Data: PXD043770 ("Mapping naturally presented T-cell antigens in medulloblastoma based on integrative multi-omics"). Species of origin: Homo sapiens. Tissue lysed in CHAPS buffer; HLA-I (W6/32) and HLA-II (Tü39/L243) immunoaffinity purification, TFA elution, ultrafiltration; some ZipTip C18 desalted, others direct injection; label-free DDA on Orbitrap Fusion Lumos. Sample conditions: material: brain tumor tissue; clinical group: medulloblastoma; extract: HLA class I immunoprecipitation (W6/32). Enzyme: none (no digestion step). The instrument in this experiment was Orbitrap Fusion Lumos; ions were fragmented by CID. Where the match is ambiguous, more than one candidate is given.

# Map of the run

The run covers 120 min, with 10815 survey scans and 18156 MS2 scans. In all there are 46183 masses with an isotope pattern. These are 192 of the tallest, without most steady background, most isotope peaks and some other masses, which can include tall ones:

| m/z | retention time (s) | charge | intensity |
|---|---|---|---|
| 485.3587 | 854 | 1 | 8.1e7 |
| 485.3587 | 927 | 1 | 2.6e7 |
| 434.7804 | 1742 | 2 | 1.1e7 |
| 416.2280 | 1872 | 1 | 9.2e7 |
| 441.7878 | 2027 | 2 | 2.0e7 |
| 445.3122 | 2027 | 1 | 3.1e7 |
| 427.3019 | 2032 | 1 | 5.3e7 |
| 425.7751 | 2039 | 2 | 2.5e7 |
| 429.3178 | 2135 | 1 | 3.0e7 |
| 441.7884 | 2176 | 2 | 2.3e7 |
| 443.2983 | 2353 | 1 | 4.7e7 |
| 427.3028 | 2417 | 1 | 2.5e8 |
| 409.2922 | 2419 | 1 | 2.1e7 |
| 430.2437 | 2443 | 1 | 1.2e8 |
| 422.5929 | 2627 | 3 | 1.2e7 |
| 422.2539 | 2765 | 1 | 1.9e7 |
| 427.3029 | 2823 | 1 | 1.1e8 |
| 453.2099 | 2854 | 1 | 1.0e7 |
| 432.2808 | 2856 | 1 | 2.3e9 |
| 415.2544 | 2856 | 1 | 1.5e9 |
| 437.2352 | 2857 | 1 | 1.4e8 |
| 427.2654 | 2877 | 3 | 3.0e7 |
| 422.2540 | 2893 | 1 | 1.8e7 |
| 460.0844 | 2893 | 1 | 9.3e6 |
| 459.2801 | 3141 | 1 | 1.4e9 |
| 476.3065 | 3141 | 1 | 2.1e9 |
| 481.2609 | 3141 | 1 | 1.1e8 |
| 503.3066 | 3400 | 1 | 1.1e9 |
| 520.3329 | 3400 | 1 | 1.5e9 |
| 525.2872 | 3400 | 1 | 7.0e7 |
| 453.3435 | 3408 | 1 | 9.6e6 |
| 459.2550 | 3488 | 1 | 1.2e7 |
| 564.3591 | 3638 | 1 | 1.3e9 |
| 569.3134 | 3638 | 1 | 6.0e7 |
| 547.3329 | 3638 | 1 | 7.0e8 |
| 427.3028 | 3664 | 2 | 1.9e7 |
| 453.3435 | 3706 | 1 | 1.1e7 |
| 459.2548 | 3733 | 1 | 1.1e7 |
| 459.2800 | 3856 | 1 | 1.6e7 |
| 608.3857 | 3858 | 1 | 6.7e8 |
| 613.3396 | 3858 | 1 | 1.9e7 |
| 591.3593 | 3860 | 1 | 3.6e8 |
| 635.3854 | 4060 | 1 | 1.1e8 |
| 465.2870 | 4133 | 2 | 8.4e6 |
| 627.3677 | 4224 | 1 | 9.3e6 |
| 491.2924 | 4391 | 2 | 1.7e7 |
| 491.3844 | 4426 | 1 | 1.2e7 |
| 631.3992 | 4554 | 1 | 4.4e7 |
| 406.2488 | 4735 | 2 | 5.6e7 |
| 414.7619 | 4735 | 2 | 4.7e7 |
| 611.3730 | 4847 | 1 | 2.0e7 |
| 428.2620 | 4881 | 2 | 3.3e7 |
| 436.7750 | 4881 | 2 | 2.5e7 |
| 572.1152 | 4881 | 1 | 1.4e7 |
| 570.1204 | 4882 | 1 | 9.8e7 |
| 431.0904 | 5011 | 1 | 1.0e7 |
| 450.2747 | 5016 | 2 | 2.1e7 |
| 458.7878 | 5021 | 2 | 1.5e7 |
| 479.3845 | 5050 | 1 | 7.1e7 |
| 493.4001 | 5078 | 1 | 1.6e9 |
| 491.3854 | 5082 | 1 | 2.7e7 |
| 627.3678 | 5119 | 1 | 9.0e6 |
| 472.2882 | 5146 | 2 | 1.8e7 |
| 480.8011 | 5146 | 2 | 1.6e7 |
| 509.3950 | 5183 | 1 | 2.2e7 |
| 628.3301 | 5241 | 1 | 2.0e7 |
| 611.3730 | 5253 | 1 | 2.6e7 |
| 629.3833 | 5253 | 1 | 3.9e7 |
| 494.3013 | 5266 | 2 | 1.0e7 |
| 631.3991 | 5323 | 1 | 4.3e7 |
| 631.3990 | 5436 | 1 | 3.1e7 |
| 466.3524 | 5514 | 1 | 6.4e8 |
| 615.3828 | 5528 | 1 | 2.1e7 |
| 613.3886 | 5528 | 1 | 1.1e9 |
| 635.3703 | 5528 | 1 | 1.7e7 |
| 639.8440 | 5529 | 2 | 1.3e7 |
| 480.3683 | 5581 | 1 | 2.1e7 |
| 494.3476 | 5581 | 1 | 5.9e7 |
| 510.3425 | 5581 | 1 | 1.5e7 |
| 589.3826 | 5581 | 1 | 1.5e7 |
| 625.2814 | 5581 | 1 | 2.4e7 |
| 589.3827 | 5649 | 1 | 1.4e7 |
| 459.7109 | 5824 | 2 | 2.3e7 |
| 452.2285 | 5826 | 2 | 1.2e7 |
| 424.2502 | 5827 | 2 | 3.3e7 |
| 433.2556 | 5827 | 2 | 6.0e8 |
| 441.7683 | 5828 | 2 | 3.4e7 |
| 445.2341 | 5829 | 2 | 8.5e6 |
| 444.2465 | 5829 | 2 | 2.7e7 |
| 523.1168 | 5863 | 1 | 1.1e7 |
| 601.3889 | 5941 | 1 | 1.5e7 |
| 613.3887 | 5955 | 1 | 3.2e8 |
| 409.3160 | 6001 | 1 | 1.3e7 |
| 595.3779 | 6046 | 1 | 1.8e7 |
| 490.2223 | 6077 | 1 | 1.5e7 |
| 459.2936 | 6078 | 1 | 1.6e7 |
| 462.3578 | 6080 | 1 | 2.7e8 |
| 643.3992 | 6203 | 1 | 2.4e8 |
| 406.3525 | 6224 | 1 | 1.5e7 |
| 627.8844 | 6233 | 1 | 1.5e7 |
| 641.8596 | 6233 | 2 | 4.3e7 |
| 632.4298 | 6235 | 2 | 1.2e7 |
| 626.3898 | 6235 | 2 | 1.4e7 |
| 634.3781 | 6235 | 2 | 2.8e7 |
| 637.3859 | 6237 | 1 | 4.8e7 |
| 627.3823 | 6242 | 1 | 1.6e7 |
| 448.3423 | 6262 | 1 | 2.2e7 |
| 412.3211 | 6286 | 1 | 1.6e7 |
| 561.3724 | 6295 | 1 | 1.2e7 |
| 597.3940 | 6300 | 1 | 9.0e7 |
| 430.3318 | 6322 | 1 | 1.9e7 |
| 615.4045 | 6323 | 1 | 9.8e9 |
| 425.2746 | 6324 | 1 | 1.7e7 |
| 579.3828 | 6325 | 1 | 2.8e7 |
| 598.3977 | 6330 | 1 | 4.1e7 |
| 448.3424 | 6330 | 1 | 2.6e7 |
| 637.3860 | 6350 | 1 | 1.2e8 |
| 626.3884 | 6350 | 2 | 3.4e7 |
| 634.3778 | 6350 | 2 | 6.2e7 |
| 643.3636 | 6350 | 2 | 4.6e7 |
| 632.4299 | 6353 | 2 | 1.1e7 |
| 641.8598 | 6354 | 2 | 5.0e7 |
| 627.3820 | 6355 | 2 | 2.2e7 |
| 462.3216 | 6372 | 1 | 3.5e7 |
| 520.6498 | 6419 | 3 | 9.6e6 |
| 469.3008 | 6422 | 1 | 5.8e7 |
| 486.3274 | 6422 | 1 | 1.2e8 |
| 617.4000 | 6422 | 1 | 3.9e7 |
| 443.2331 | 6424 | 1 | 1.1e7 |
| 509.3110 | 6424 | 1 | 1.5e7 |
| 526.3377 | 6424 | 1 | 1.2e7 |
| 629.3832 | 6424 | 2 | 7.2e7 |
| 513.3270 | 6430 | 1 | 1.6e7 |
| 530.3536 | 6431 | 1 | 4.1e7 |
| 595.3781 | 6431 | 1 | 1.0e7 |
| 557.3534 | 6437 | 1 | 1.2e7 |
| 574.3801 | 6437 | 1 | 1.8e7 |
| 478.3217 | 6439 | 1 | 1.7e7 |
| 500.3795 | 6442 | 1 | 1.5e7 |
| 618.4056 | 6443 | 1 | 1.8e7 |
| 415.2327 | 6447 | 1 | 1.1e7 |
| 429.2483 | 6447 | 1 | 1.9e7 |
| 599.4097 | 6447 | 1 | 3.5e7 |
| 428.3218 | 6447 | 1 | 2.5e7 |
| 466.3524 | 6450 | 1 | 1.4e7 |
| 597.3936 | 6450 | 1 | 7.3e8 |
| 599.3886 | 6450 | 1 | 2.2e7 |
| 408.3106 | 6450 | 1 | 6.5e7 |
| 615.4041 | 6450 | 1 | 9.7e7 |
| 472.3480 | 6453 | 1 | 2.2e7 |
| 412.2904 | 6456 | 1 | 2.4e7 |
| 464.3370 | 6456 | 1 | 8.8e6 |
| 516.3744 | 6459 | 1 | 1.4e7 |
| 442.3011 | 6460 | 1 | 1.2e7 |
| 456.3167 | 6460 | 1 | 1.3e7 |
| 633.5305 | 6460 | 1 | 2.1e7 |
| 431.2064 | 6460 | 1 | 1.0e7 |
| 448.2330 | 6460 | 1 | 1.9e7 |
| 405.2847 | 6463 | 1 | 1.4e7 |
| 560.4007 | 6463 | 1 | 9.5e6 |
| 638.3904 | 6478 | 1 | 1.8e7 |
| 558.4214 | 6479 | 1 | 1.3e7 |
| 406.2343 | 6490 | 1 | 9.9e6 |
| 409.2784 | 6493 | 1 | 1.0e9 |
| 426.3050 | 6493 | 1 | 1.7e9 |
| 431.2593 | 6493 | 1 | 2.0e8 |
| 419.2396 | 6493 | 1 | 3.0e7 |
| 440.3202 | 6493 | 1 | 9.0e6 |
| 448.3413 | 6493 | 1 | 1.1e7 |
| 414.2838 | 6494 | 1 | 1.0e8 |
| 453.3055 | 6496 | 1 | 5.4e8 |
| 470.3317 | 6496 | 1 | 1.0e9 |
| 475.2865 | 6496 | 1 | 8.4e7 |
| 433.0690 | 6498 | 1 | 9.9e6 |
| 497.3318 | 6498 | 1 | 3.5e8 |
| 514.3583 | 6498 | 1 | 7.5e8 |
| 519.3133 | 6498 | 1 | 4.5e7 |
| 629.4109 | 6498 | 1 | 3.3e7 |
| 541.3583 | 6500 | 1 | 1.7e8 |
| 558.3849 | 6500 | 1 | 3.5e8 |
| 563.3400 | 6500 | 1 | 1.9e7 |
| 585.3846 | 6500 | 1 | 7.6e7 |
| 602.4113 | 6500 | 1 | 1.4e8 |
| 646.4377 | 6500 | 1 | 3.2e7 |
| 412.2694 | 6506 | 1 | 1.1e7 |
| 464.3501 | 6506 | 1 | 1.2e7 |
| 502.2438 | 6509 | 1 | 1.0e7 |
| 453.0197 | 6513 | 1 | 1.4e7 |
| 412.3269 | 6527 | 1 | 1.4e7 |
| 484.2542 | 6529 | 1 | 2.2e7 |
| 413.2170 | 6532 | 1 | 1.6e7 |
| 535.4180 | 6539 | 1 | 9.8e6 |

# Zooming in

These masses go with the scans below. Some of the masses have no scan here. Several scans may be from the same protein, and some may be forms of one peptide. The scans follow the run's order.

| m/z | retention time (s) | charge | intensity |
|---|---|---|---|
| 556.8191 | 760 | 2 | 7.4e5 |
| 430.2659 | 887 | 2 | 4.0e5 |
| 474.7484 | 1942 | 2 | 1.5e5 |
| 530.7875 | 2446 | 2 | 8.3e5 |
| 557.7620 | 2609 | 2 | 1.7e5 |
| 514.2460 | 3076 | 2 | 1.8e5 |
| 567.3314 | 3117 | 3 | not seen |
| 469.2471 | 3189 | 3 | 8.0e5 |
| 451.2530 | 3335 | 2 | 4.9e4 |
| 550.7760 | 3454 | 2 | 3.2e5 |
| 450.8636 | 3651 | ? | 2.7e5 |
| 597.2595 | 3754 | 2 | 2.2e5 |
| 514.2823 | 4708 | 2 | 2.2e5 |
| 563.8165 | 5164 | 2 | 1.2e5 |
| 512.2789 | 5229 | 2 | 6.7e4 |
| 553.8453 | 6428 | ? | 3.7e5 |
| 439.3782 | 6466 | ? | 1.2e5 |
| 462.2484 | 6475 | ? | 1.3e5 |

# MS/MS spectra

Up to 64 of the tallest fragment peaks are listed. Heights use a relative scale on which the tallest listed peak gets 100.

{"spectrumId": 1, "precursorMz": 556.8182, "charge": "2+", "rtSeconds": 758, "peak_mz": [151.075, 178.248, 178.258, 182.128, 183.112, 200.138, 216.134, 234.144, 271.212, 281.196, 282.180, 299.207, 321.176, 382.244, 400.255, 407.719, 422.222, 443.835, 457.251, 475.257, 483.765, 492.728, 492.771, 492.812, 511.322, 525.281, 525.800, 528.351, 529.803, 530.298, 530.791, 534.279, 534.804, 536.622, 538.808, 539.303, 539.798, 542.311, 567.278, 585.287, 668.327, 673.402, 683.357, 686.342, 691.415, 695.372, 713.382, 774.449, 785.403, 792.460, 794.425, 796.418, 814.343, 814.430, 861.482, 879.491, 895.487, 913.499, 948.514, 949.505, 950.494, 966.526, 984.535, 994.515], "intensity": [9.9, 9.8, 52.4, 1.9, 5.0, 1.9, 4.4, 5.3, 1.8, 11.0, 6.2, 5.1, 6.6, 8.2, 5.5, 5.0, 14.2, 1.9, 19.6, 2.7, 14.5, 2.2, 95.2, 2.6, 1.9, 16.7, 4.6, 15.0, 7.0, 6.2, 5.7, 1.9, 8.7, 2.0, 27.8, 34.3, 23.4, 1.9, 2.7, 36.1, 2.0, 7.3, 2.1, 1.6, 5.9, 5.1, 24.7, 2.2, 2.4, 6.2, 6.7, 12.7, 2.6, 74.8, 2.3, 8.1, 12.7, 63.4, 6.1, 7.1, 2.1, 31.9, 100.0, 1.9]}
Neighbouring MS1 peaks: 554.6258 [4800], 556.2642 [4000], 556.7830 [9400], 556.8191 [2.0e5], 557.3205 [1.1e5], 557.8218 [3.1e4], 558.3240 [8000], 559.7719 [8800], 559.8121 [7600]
Peak labels: 182.13 (b2-H2O) | 183.11 (b2-NH3) | 200.14 (b2) | 216.13 (y2-H2O) | 234.14 (y2) | 271.21 (a3) | 281.20 (b3-H2O) | 282.18 (b3-NH3) | 299.21 (b3) | 321.18 (y3) | 382.24 (b4-H2O) | 400.26 (b4) | 407.72 (y7^2) | 422.22 (y4) | 457.25 (y8^2) | 475.26 (b9-NH3^2) | 483.77 (b9^2) | 492.77 (y9^2) | 511.32 (b5-NH3) | 528.35 (b5) | 567.28 (y5-H2O) | 585.29 (y5) | 673.40 (b6-H2O) | 691.42 (b6) | 695.37 (y6-H2O) | 713.38 (y6) | 774.45 (b7-H2O) | 792.46 (b7) | 796.42 (y7-H2O) | 814.43 (y7) | 861.48 (b8-H2O) | 879.49 (b8) | 895.49 (y8-H2O) | 913.50 (y8) | 948.51 (b9-H2O) | 949.51 (b9-NH3) | 966.53 (b9) | 984.54 (y9)
Candidate: KAVTKYTSSK [99%]

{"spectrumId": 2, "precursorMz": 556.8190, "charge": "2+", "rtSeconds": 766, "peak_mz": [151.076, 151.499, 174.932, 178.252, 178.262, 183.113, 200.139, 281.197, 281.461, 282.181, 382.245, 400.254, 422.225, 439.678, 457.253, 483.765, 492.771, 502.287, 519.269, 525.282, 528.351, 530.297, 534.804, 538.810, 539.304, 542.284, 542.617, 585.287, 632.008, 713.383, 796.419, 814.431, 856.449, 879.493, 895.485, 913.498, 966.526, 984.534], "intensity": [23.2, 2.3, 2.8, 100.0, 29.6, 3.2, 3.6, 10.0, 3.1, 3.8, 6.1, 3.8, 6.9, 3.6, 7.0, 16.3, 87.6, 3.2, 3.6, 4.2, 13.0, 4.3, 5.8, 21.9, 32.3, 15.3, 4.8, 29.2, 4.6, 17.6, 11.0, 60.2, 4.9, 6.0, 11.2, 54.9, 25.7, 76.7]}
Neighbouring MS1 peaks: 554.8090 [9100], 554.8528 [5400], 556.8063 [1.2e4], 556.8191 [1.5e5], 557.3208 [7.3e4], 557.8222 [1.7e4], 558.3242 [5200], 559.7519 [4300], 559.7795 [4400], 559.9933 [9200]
The same precursor as scan 1 and at about the same time. Shared peaks include scan 1's y4, y5, y6, y7, y8, y8^2, y9 and y9^2.
Peak labels: 183.11 (b2-NH3) | 200.14 (b2) | 281.20 (b3-H2O) | 282.18 (b3-NH3) | 382.25 (b4-H2O) | 400.25 (b4) | 422.23 (y4) | 457.25 (y8^2) | 483.77 (b9^2) | 492.77 (y9^2) | 528.35 (b5) | 585.29 (y5) | 713.38 (y6) | 796.42 (y7-H2O) | 814.43 (y7) | 879.49 (b8) | 895.49 (y8-H2O) | 913.50 (y8) | 966.53 (b9) | 984.53 (y9)
Candidate: KAVTKYTSSK [99%]

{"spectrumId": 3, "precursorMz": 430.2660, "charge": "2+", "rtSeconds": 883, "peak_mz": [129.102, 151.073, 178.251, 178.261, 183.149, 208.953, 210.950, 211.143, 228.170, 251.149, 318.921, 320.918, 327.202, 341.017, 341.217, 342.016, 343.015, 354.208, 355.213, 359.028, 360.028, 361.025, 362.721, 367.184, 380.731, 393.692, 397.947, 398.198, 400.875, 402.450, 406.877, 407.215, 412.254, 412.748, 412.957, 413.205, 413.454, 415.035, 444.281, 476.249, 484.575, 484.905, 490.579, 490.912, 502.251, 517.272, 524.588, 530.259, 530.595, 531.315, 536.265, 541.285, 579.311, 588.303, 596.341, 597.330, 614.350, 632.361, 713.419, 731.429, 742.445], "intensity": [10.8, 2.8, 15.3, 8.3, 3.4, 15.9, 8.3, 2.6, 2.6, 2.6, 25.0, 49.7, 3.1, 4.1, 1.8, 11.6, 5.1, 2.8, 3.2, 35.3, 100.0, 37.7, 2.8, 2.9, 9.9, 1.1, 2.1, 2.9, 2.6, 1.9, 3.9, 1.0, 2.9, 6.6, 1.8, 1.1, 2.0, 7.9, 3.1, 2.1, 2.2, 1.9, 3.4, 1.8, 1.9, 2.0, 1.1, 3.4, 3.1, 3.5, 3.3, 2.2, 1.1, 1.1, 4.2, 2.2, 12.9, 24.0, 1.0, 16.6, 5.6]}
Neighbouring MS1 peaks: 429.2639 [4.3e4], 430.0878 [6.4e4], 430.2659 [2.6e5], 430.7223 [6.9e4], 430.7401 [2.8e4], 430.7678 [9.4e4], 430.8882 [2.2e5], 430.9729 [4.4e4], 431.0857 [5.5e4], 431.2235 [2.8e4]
Peak labels: 211.14 (b2-NH3) | 228.17 (b2) | 362.72 (b7-H2O^2) | 444.28 (y4) | 531.32 (y5) | 596.34 (b6-H2O) | 597.33 (b6-NH3) | 614.35 (b6) | 632.36 (y6) | 713.42 (y7-H2O) | 731.43 (y7) | 742.45 (b7)
Candidate: KVTSPTKV [99%]

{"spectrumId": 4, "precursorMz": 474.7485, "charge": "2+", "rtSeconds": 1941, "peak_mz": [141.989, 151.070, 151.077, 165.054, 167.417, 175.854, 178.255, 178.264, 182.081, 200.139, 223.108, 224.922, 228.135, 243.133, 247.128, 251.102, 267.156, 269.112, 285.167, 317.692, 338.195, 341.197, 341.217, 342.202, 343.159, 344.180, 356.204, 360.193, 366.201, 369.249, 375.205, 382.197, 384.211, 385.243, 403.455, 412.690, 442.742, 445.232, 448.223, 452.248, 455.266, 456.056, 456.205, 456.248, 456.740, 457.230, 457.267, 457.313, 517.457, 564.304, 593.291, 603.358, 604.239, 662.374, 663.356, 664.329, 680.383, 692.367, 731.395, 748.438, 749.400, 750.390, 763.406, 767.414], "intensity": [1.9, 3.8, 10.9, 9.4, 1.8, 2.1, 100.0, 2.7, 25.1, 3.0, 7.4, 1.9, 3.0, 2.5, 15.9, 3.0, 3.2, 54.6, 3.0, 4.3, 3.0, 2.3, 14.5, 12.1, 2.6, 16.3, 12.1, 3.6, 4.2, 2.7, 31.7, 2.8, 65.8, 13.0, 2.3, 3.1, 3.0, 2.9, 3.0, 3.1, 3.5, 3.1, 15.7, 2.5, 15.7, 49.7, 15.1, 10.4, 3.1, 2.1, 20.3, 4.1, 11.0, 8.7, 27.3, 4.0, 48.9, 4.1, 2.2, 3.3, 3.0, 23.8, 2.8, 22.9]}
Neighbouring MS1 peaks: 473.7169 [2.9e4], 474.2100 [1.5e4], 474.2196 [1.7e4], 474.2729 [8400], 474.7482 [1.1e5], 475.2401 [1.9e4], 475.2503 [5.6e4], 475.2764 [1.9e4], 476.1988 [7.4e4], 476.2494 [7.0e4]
Peak labels: 182.08 (y1) | 228.14 (GGL internal) | 247.13 (b5-NH3^2) | 251.10 (y2-H2O) | 267.16 (b2-H2O) | 269.11 (y2) | 285.17 (b2) | 338.20 (b3-H2O) | 356.20 (b3) | 375.21 (b8-H2O^2) | 382.20 (y3) | 384.21 (b8^2) | 593.29 (y6) | 662.37 (b7-H2O) | 663.36 (b7-NH3) | 664.33 (y7) | 680.38 (b7) | 749.40 (b8-H2O) | 750.39 (b8-NH3) | 767.41 (b8)
Candidate: QRAPGGLSY [99%]

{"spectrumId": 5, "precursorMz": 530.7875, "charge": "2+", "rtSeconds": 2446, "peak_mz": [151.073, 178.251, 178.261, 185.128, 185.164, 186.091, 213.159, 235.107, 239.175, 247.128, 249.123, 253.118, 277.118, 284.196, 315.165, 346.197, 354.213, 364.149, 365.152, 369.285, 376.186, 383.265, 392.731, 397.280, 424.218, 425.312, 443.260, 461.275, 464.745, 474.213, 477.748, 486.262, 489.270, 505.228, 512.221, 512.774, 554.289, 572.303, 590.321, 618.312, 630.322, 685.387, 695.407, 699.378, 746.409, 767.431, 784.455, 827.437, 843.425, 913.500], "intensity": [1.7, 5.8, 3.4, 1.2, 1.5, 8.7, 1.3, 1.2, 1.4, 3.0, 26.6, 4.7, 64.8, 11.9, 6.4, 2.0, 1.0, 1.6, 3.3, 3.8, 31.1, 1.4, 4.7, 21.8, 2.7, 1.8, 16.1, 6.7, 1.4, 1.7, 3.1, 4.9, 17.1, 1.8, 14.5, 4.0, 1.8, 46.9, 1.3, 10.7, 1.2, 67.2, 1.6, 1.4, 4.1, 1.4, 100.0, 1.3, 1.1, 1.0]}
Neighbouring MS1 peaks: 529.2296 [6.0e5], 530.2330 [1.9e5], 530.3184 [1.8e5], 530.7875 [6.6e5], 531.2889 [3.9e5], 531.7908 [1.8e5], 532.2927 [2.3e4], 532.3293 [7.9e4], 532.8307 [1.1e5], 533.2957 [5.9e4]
Peak labels: 185.16 (VI-CO internal) | 213.16 (VI internal) | 249.12 (a2) | 277.12 (b2) | 315.17 (y3) | 354.21 (KPQ internal) | 376.19 (b3) | 392.73 (y7^2) | 443.26 (y4) | 461.28 (a4) | 477.75 (b8-NH3^2) | 486.26 (b8^2) | 489.27 (b4) | 554.29 (y5-H2O) | 572.30 (y5) | 590.32 (a5) | 618.31 (b5) | 685.39 (y6) | 746.41 (b6) | 767.43 (y7-NH3) | 784.46 (y7) | 913.50 (y8)
Candidate: FEVIEKPQA [99%]

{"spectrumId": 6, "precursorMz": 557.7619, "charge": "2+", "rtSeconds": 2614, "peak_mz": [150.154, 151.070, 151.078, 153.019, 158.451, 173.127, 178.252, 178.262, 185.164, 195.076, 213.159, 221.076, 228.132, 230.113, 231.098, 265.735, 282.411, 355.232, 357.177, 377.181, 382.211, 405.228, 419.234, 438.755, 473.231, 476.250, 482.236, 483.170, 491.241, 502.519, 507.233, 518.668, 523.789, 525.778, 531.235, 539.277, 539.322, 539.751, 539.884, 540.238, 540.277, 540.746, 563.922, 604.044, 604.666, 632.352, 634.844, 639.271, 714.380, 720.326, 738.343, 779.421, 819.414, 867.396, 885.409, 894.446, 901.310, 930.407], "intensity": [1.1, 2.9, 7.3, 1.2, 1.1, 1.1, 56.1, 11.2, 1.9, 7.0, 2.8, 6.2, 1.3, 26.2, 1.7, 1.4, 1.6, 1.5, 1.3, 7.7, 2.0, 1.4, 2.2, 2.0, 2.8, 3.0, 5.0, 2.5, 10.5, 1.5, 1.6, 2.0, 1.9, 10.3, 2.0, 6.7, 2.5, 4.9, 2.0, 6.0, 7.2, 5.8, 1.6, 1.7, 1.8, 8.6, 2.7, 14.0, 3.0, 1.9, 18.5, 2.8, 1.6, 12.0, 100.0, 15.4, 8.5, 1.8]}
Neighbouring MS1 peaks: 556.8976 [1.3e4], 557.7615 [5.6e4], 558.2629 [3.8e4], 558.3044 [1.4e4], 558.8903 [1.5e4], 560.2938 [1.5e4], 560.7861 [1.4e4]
Peak labels: 221.08 (y2) | 230.11 (b2) | 377.18 (b3) | 476.25 (b4) | 482.24 (b8-H2O^2) | 483.17 (y4) | 491.24 (b8^2) | 507.23 (y8^2) | 632.35 (b5) | 639.27 (y5) | 720.33 (y6-H2O) | 738.34 (y6) | 779.42 (b6) | 867.40 (y7-H2O) | 885.41 (y7) | 894.45 (b7)
Candidate: TQFVRFDSD [99%]

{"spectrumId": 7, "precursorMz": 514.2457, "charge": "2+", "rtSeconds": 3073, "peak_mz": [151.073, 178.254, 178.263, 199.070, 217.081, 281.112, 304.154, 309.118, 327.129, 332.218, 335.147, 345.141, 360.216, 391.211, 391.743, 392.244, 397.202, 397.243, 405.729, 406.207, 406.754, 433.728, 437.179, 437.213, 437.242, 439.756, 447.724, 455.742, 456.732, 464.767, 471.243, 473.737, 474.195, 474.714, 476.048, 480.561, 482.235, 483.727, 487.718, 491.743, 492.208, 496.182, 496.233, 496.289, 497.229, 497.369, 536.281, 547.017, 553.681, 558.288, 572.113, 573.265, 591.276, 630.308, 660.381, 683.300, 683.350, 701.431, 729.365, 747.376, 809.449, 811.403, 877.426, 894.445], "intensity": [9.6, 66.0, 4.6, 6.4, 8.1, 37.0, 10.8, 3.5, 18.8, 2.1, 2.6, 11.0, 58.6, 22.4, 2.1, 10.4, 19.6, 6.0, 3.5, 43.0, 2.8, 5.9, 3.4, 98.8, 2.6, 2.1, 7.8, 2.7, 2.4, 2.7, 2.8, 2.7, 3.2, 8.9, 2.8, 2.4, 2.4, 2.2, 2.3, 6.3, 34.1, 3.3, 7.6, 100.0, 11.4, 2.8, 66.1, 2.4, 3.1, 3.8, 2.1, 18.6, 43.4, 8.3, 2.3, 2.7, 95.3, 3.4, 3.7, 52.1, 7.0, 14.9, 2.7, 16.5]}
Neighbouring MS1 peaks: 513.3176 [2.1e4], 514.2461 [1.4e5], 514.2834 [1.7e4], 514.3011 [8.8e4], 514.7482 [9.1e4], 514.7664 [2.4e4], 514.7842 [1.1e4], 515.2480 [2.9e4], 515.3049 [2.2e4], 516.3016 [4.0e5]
Peak labels: 199.07 (b2-H2O) | 217.08 (b2) | 281.11 (y2) | 327.13 (b3-H2O) | 345.14 (b3) | 397.20 (y6-H2O^2) | 406.21 (y6^2) | 437.21 (y3) | 447.72 (b7^2) | 456.73 (y7^2) | 474.20 (b4-H2O) | 492.21 (b4) | 536.28 (y4) | 573.27 (b5-H2O) | 591.28 (b5) | 683.35 (y5) | 729.37 (b6-H2O) | 747.38 (b6) | 811.40 (y6) | 877.43 (b7-NH3) | 894.45 (b7)
Candidate: DTQFVRFD [99%]

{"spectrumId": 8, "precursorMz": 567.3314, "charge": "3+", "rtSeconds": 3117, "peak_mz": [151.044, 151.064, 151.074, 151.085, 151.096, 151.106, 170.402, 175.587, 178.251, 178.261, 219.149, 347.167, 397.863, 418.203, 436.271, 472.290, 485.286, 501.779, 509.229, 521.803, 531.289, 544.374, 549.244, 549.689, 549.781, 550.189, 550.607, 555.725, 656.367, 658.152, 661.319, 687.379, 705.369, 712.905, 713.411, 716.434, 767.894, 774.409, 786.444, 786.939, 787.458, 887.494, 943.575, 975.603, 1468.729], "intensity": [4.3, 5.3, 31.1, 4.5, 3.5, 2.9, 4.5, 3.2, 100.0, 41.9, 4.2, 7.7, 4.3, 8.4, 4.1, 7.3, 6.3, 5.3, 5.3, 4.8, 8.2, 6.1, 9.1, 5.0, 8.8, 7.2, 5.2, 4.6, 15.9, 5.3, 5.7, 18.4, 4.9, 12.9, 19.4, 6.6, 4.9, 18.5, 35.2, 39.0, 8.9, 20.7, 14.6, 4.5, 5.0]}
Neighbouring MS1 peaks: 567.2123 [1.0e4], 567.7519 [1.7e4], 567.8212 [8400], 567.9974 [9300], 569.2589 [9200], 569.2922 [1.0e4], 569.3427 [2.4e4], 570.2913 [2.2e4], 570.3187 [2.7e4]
Peak labels: no assignments
Candidate: unassigned
A peptide near this m/z would explain some peaks: VFISGVIARGD, 2+, precursor 567.32. Ions: 347.17 (y3) | 418.20 (y4) | 531.29 (y5) | 687.38 (y7) | 716.43 (b7) | 774.41 (y8) | 887.49 (y9) | 943.58 (b9)

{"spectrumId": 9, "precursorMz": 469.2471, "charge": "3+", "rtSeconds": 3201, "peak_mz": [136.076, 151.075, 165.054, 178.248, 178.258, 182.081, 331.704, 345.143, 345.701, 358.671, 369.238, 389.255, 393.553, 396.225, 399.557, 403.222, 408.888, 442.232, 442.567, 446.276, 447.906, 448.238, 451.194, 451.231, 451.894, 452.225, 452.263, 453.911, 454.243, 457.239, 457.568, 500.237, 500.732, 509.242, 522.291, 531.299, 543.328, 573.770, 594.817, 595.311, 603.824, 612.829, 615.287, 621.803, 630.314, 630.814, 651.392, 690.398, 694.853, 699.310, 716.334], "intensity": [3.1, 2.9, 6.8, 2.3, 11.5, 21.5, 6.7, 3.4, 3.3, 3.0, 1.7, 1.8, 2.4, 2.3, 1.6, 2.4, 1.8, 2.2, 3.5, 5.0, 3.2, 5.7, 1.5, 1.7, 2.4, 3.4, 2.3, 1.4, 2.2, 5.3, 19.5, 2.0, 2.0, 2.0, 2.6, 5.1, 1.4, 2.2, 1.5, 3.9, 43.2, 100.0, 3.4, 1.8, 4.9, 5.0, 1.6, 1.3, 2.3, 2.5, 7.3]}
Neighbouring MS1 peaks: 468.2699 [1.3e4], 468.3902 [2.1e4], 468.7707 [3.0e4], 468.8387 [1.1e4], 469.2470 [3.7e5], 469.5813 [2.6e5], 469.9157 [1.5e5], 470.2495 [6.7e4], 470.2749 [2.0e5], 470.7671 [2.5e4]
Peak labels: 136.08 (imm(Y)) | 182.08 (y1) | 345.14 (y2) | 345.70 (b6^2) | 358.67 (y5^2) | 389.26 (b3) | 396.23 (b7^2) | 446.28 (b4) | 500.24 (y8-H2O^2) | 500.73 (y8-NH3^2) | 509.24 (y8^2) | 522.29 (b9-H2O^2) | 531.30 (b9^2) | 543.33 (b5) | 573.77 (y9-H2O^2) | 603.82 (b10-H2O^2) | 612.83 (b10^2) | 615.29 (y4) | 630.31 (y10-H2O^2) | 630.81 (y10-H2O^2 13C) | 690.40 (b6) | 699.31 (y5-NH3) | 716.33 (y5)
Candidate: KLFGPFTRNYY [99%]

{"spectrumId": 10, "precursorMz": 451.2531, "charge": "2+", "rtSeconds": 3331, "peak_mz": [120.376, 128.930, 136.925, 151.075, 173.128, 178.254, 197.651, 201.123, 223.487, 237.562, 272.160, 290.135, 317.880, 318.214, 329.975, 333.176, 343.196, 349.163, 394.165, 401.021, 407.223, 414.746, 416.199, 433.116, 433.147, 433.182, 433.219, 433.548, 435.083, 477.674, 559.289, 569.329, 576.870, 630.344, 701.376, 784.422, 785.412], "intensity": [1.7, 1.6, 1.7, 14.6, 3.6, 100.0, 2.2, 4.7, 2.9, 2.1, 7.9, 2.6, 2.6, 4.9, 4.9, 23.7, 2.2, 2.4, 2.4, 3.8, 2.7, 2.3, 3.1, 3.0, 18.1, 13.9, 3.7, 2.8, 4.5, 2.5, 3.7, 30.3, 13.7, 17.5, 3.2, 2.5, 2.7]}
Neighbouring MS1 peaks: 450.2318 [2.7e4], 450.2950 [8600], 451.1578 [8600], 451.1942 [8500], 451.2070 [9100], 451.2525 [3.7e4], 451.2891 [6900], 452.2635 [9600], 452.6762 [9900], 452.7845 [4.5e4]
Peak labels: 173.13 (a2) | 201.12 (b2) | 272.16 (b3) | 333.18 (y3) | 569.33 (b6) | 630.34 (y6) | 701.38 (y7)
Candidate: TVAVTPSNL [25%]; else SLAPVTAATA [20%]; else LSASLPDTV-[Amidated] [10%]; else anything else [45%]
Another sequence also explains some of the peaks.

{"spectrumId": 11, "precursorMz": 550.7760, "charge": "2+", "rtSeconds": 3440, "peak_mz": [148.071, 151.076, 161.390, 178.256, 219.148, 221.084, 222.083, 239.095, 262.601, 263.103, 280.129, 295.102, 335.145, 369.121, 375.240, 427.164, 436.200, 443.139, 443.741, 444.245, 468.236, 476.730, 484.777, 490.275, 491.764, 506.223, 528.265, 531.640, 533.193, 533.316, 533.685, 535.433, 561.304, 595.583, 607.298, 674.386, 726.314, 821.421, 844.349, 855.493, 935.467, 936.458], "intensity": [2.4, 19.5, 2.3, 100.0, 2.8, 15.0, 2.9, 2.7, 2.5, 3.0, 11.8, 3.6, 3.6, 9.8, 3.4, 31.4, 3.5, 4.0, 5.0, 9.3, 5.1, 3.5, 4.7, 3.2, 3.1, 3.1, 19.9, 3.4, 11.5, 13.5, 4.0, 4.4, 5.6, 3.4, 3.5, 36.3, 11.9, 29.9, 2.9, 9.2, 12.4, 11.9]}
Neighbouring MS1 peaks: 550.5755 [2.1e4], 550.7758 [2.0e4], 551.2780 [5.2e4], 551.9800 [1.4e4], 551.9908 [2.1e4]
Peak labels: 263.10 (y2-NH3) | 280.13 (y2) | 375.24 (b3) | 427.16 (y3) | 468.24 (b8^2) | 561.30 (b5) | 674.39 (b6) | 726.31 (y6) | 821.42 (b7) | 935.47 (b8)
Candidate: KVFDAIM[Oxidation]NF [99%]

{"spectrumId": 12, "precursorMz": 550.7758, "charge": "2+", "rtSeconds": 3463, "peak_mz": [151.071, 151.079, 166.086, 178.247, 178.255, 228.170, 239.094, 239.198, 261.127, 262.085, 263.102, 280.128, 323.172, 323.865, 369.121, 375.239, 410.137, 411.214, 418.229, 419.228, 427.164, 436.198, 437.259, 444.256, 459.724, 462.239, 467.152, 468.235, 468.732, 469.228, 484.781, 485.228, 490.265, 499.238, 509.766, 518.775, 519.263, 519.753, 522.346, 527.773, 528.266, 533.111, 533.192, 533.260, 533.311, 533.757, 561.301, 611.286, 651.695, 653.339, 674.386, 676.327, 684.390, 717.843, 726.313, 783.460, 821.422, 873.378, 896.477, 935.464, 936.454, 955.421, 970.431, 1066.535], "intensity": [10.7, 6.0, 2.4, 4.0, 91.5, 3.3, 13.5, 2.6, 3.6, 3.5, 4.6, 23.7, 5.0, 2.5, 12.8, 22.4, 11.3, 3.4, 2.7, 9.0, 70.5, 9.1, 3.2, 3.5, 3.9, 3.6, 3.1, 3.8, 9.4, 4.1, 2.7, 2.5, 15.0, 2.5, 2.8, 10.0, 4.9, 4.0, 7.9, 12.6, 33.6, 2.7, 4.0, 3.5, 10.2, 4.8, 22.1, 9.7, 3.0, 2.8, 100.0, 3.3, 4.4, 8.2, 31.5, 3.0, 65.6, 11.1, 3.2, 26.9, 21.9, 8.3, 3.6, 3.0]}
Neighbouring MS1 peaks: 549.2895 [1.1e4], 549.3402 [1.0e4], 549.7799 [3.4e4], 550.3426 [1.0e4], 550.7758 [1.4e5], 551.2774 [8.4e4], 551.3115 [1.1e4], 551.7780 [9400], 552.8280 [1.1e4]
The same precursor as scan 11 and at about the same time. Recurring here: that scan's b5, b6, b7, b8, b8^2, y2, y3 and y6.
Peak labels: 166.09 (y1) | 228.17 (b2) | 261.13 (IM[Oxidation] internal) | 262.09 (M[Oxidation]N internal) | 263.10 (y2-NH3) | 280.13 (y2) | 375.24 (b3) | 410.14 (y3-NH3) | 411.21 (b7^2) | 427.16 (y3) | 459.72 (b8-NH3^2) | 468.24 (b8^2) | 490.27 (b4) | 518.78 (p-CH4SO^2) | 561.30 (b5) | 611.29 (y5) | 674.39 (b6) | 726.31 (y6) | 821.42 (b7) | 873.38 (y7) | 935.46 (b8) | 955.42 (y8-NH3)
Candidate: KVFDAIM[Oxidation]NF [99%]

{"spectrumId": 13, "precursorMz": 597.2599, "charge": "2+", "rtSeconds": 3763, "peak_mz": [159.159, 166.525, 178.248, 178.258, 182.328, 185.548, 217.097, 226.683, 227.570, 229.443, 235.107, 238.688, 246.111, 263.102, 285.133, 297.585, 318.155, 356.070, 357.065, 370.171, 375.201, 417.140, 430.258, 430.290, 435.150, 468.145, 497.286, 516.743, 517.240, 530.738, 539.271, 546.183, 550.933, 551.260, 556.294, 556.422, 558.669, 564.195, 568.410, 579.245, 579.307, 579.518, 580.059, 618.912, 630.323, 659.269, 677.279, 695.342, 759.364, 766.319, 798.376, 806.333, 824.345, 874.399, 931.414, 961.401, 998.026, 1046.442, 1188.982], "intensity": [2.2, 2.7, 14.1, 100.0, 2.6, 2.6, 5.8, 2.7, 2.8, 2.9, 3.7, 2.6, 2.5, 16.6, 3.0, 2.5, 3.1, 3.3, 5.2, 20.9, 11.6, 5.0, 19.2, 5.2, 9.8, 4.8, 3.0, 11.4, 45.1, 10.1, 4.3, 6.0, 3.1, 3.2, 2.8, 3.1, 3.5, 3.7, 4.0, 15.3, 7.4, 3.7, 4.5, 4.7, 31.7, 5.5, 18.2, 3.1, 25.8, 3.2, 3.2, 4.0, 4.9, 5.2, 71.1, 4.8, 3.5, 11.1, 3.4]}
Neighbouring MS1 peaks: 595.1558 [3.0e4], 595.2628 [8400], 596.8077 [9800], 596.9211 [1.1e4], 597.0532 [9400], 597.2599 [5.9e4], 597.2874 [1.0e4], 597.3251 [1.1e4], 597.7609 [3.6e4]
Peak labels: 235.11 (a2) | 263.10 (b2) | 285.13 (FH internal) | 370.17 (y3) | 417.14 (b4-H2O) | 435.15 (b4) | 497.29 (IFHV internal) | 517.24 (y4) | 530.74 (b9^2) | 546.18 (b5-H2O) | 564.20 (b5) | 630.32 (y5) | 659.27 (b6-H2O) | 677.28 (b6) | 759.36 (y6) | 806.33 (b7-H2O) | 824.35 (b7) | 874.40 (y7) | 931.41 (y8) | 961.40 (b8) | 1046.44 (y9)
Candidate: FDGDEIFHVD [99%]

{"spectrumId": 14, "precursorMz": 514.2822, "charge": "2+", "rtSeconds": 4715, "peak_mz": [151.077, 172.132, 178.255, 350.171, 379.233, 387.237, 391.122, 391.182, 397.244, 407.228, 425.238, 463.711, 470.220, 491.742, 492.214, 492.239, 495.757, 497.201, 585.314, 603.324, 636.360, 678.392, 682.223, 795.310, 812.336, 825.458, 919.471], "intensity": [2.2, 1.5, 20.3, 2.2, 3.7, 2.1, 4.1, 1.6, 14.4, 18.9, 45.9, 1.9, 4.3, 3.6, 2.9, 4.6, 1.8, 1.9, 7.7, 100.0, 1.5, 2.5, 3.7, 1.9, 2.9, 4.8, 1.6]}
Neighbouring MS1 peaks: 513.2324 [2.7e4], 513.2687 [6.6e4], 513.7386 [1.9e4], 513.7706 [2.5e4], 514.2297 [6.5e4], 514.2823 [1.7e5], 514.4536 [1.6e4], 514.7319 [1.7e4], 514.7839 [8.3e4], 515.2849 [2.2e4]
Peak labels: 350.17 (y3) | 397.24 (a4) | 407.23 (b4-H2O) | 425.24 (b4) | 585.31 (y5-H2O) | 603.32 (y5) | 678.39 (b6) | 825.46 (b7)
Candidate: [Gln->pyro-Glu]-QLSLPRFPS [90%]

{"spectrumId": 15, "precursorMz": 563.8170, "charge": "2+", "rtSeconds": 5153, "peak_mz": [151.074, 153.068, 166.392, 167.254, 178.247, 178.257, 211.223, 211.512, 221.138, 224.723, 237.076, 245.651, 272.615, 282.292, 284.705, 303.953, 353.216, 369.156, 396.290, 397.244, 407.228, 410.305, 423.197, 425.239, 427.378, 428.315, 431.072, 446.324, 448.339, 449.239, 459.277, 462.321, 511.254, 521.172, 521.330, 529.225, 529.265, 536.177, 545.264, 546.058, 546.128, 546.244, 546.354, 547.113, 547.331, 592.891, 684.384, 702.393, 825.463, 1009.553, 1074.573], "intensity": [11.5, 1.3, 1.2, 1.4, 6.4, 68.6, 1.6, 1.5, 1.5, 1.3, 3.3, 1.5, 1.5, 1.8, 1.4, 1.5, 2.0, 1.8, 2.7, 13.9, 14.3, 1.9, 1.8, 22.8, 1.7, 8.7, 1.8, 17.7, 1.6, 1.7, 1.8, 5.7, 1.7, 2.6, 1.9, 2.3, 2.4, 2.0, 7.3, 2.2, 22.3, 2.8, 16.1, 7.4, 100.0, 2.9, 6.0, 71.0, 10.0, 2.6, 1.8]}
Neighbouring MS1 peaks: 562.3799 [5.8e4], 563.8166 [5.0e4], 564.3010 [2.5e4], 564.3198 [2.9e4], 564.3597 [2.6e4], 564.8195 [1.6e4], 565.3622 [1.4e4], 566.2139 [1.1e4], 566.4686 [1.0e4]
Relative to scan 14, this peptide measures about 99.07 Da heavier. Shared peaks include that scan's b4 and b7. Moved by the same mass: that scan's y3 to 449.24 (y4 here), y5 to 702.39 (y6 here).
Peak labels: 397.24 (a4) | 407.23 (b4-H2O) | 425.24 (b4) | 449.24 (y4) | 684.38 (y6-H2O) | 702.39 (y6) | 825.46 (b7) | 1009.55 (b9)
Candidate: [Gln->pyro-Glu]-QLSLPRFPSV [90%]

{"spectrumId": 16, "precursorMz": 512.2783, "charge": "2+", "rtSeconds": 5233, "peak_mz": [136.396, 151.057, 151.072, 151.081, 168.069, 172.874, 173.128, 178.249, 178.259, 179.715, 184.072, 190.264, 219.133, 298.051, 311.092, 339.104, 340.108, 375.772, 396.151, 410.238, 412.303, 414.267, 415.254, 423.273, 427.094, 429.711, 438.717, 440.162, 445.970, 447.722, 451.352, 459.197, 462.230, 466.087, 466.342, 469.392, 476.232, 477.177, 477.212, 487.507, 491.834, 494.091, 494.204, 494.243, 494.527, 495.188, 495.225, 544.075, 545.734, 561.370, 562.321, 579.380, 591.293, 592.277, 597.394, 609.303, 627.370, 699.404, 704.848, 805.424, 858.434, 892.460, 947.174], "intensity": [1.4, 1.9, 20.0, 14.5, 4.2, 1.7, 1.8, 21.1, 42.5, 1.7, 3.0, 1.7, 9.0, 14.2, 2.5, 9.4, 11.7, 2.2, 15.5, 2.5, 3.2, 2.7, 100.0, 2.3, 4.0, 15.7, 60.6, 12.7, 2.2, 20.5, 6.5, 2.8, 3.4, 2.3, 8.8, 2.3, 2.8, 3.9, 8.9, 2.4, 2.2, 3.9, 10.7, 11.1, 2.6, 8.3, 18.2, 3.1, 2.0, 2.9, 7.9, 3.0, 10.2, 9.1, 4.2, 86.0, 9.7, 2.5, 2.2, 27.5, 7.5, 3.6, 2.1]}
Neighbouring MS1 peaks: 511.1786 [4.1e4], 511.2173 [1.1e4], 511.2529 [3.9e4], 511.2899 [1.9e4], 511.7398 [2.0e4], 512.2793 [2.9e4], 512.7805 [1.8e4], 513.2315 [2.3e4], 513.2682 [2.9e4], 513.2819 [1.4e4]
Peak labels: 173.13 (a2) | 219.13 (y2) | 415.25 (y4) | 462.23 (b4) | 562.32 (y5) | 591.29 (b5-H2O) | 592.28 (b5-NH3) | 609.30 (b5) | 805.42 (b7) | 892.46 (b8)
Candidate: TVFNFPVSI [95%]

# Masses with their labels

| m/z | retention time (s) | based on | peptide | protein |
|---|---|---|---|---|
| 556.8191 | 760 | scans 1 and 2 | KAVTKYTSSK | H2BC5 (or a close relative) |
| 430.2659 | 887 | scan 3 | KVTSPTKV | CALD1 |
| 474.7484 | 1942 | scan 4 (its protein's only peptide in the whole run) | QRAPGGLSY | YIF1B (rests on one peptide) |
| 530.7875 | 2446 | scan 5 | FEVIEKPQA | ATP5PF |
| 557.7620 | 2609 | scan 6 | TQFVRFDSD | HLA-A (or a close relative) |
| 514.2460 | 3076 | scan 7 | DTQFVRFD | HLA-A (or a close relative) |
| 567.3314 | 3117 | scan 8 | unlabelled | - |
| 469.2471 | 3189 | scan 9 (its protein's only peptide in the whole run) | KLFGPFTRNYY | CYBA (rests on one peptide) |
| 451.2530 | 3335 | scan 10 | TVAVTPSNL (only a guess) | - |
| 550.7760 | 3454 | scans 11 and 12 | KVFDAIM[Oxidation]NF | EEF2 |
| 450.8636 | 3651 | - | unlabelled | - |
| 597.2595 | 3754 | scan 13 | FDGDEIFHVD | HLA-DRA |
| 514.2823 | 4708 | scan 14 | [Gln->pyro-Glu]-QLSLPRFPS | PRR4 |
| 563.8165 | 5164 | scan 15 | [Gln->pyro-Glu]-QLSLPRFPSV | PRR4 |
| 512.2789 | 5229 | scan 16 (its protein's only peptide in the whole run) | TVFNFPVSI | DUSP1 (rests on one peptide) |
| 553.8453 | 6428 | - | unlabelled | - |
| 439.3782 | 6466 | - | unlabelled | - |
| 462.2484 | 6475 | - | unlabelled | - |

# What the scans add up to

- Scans 6 and 7: 2 peptides of HLA class I histocompatibility antigen, A alpha chain (HLA-A, P04439). These scans cover residues 54-63 of its 365 residues. Each could also come from a close relative.
- Scans 14 and 15: 2 peptides of Proline-rich protein 4 (PRR4, Q16378). These scans cover residues 101-110 of its 134 residues.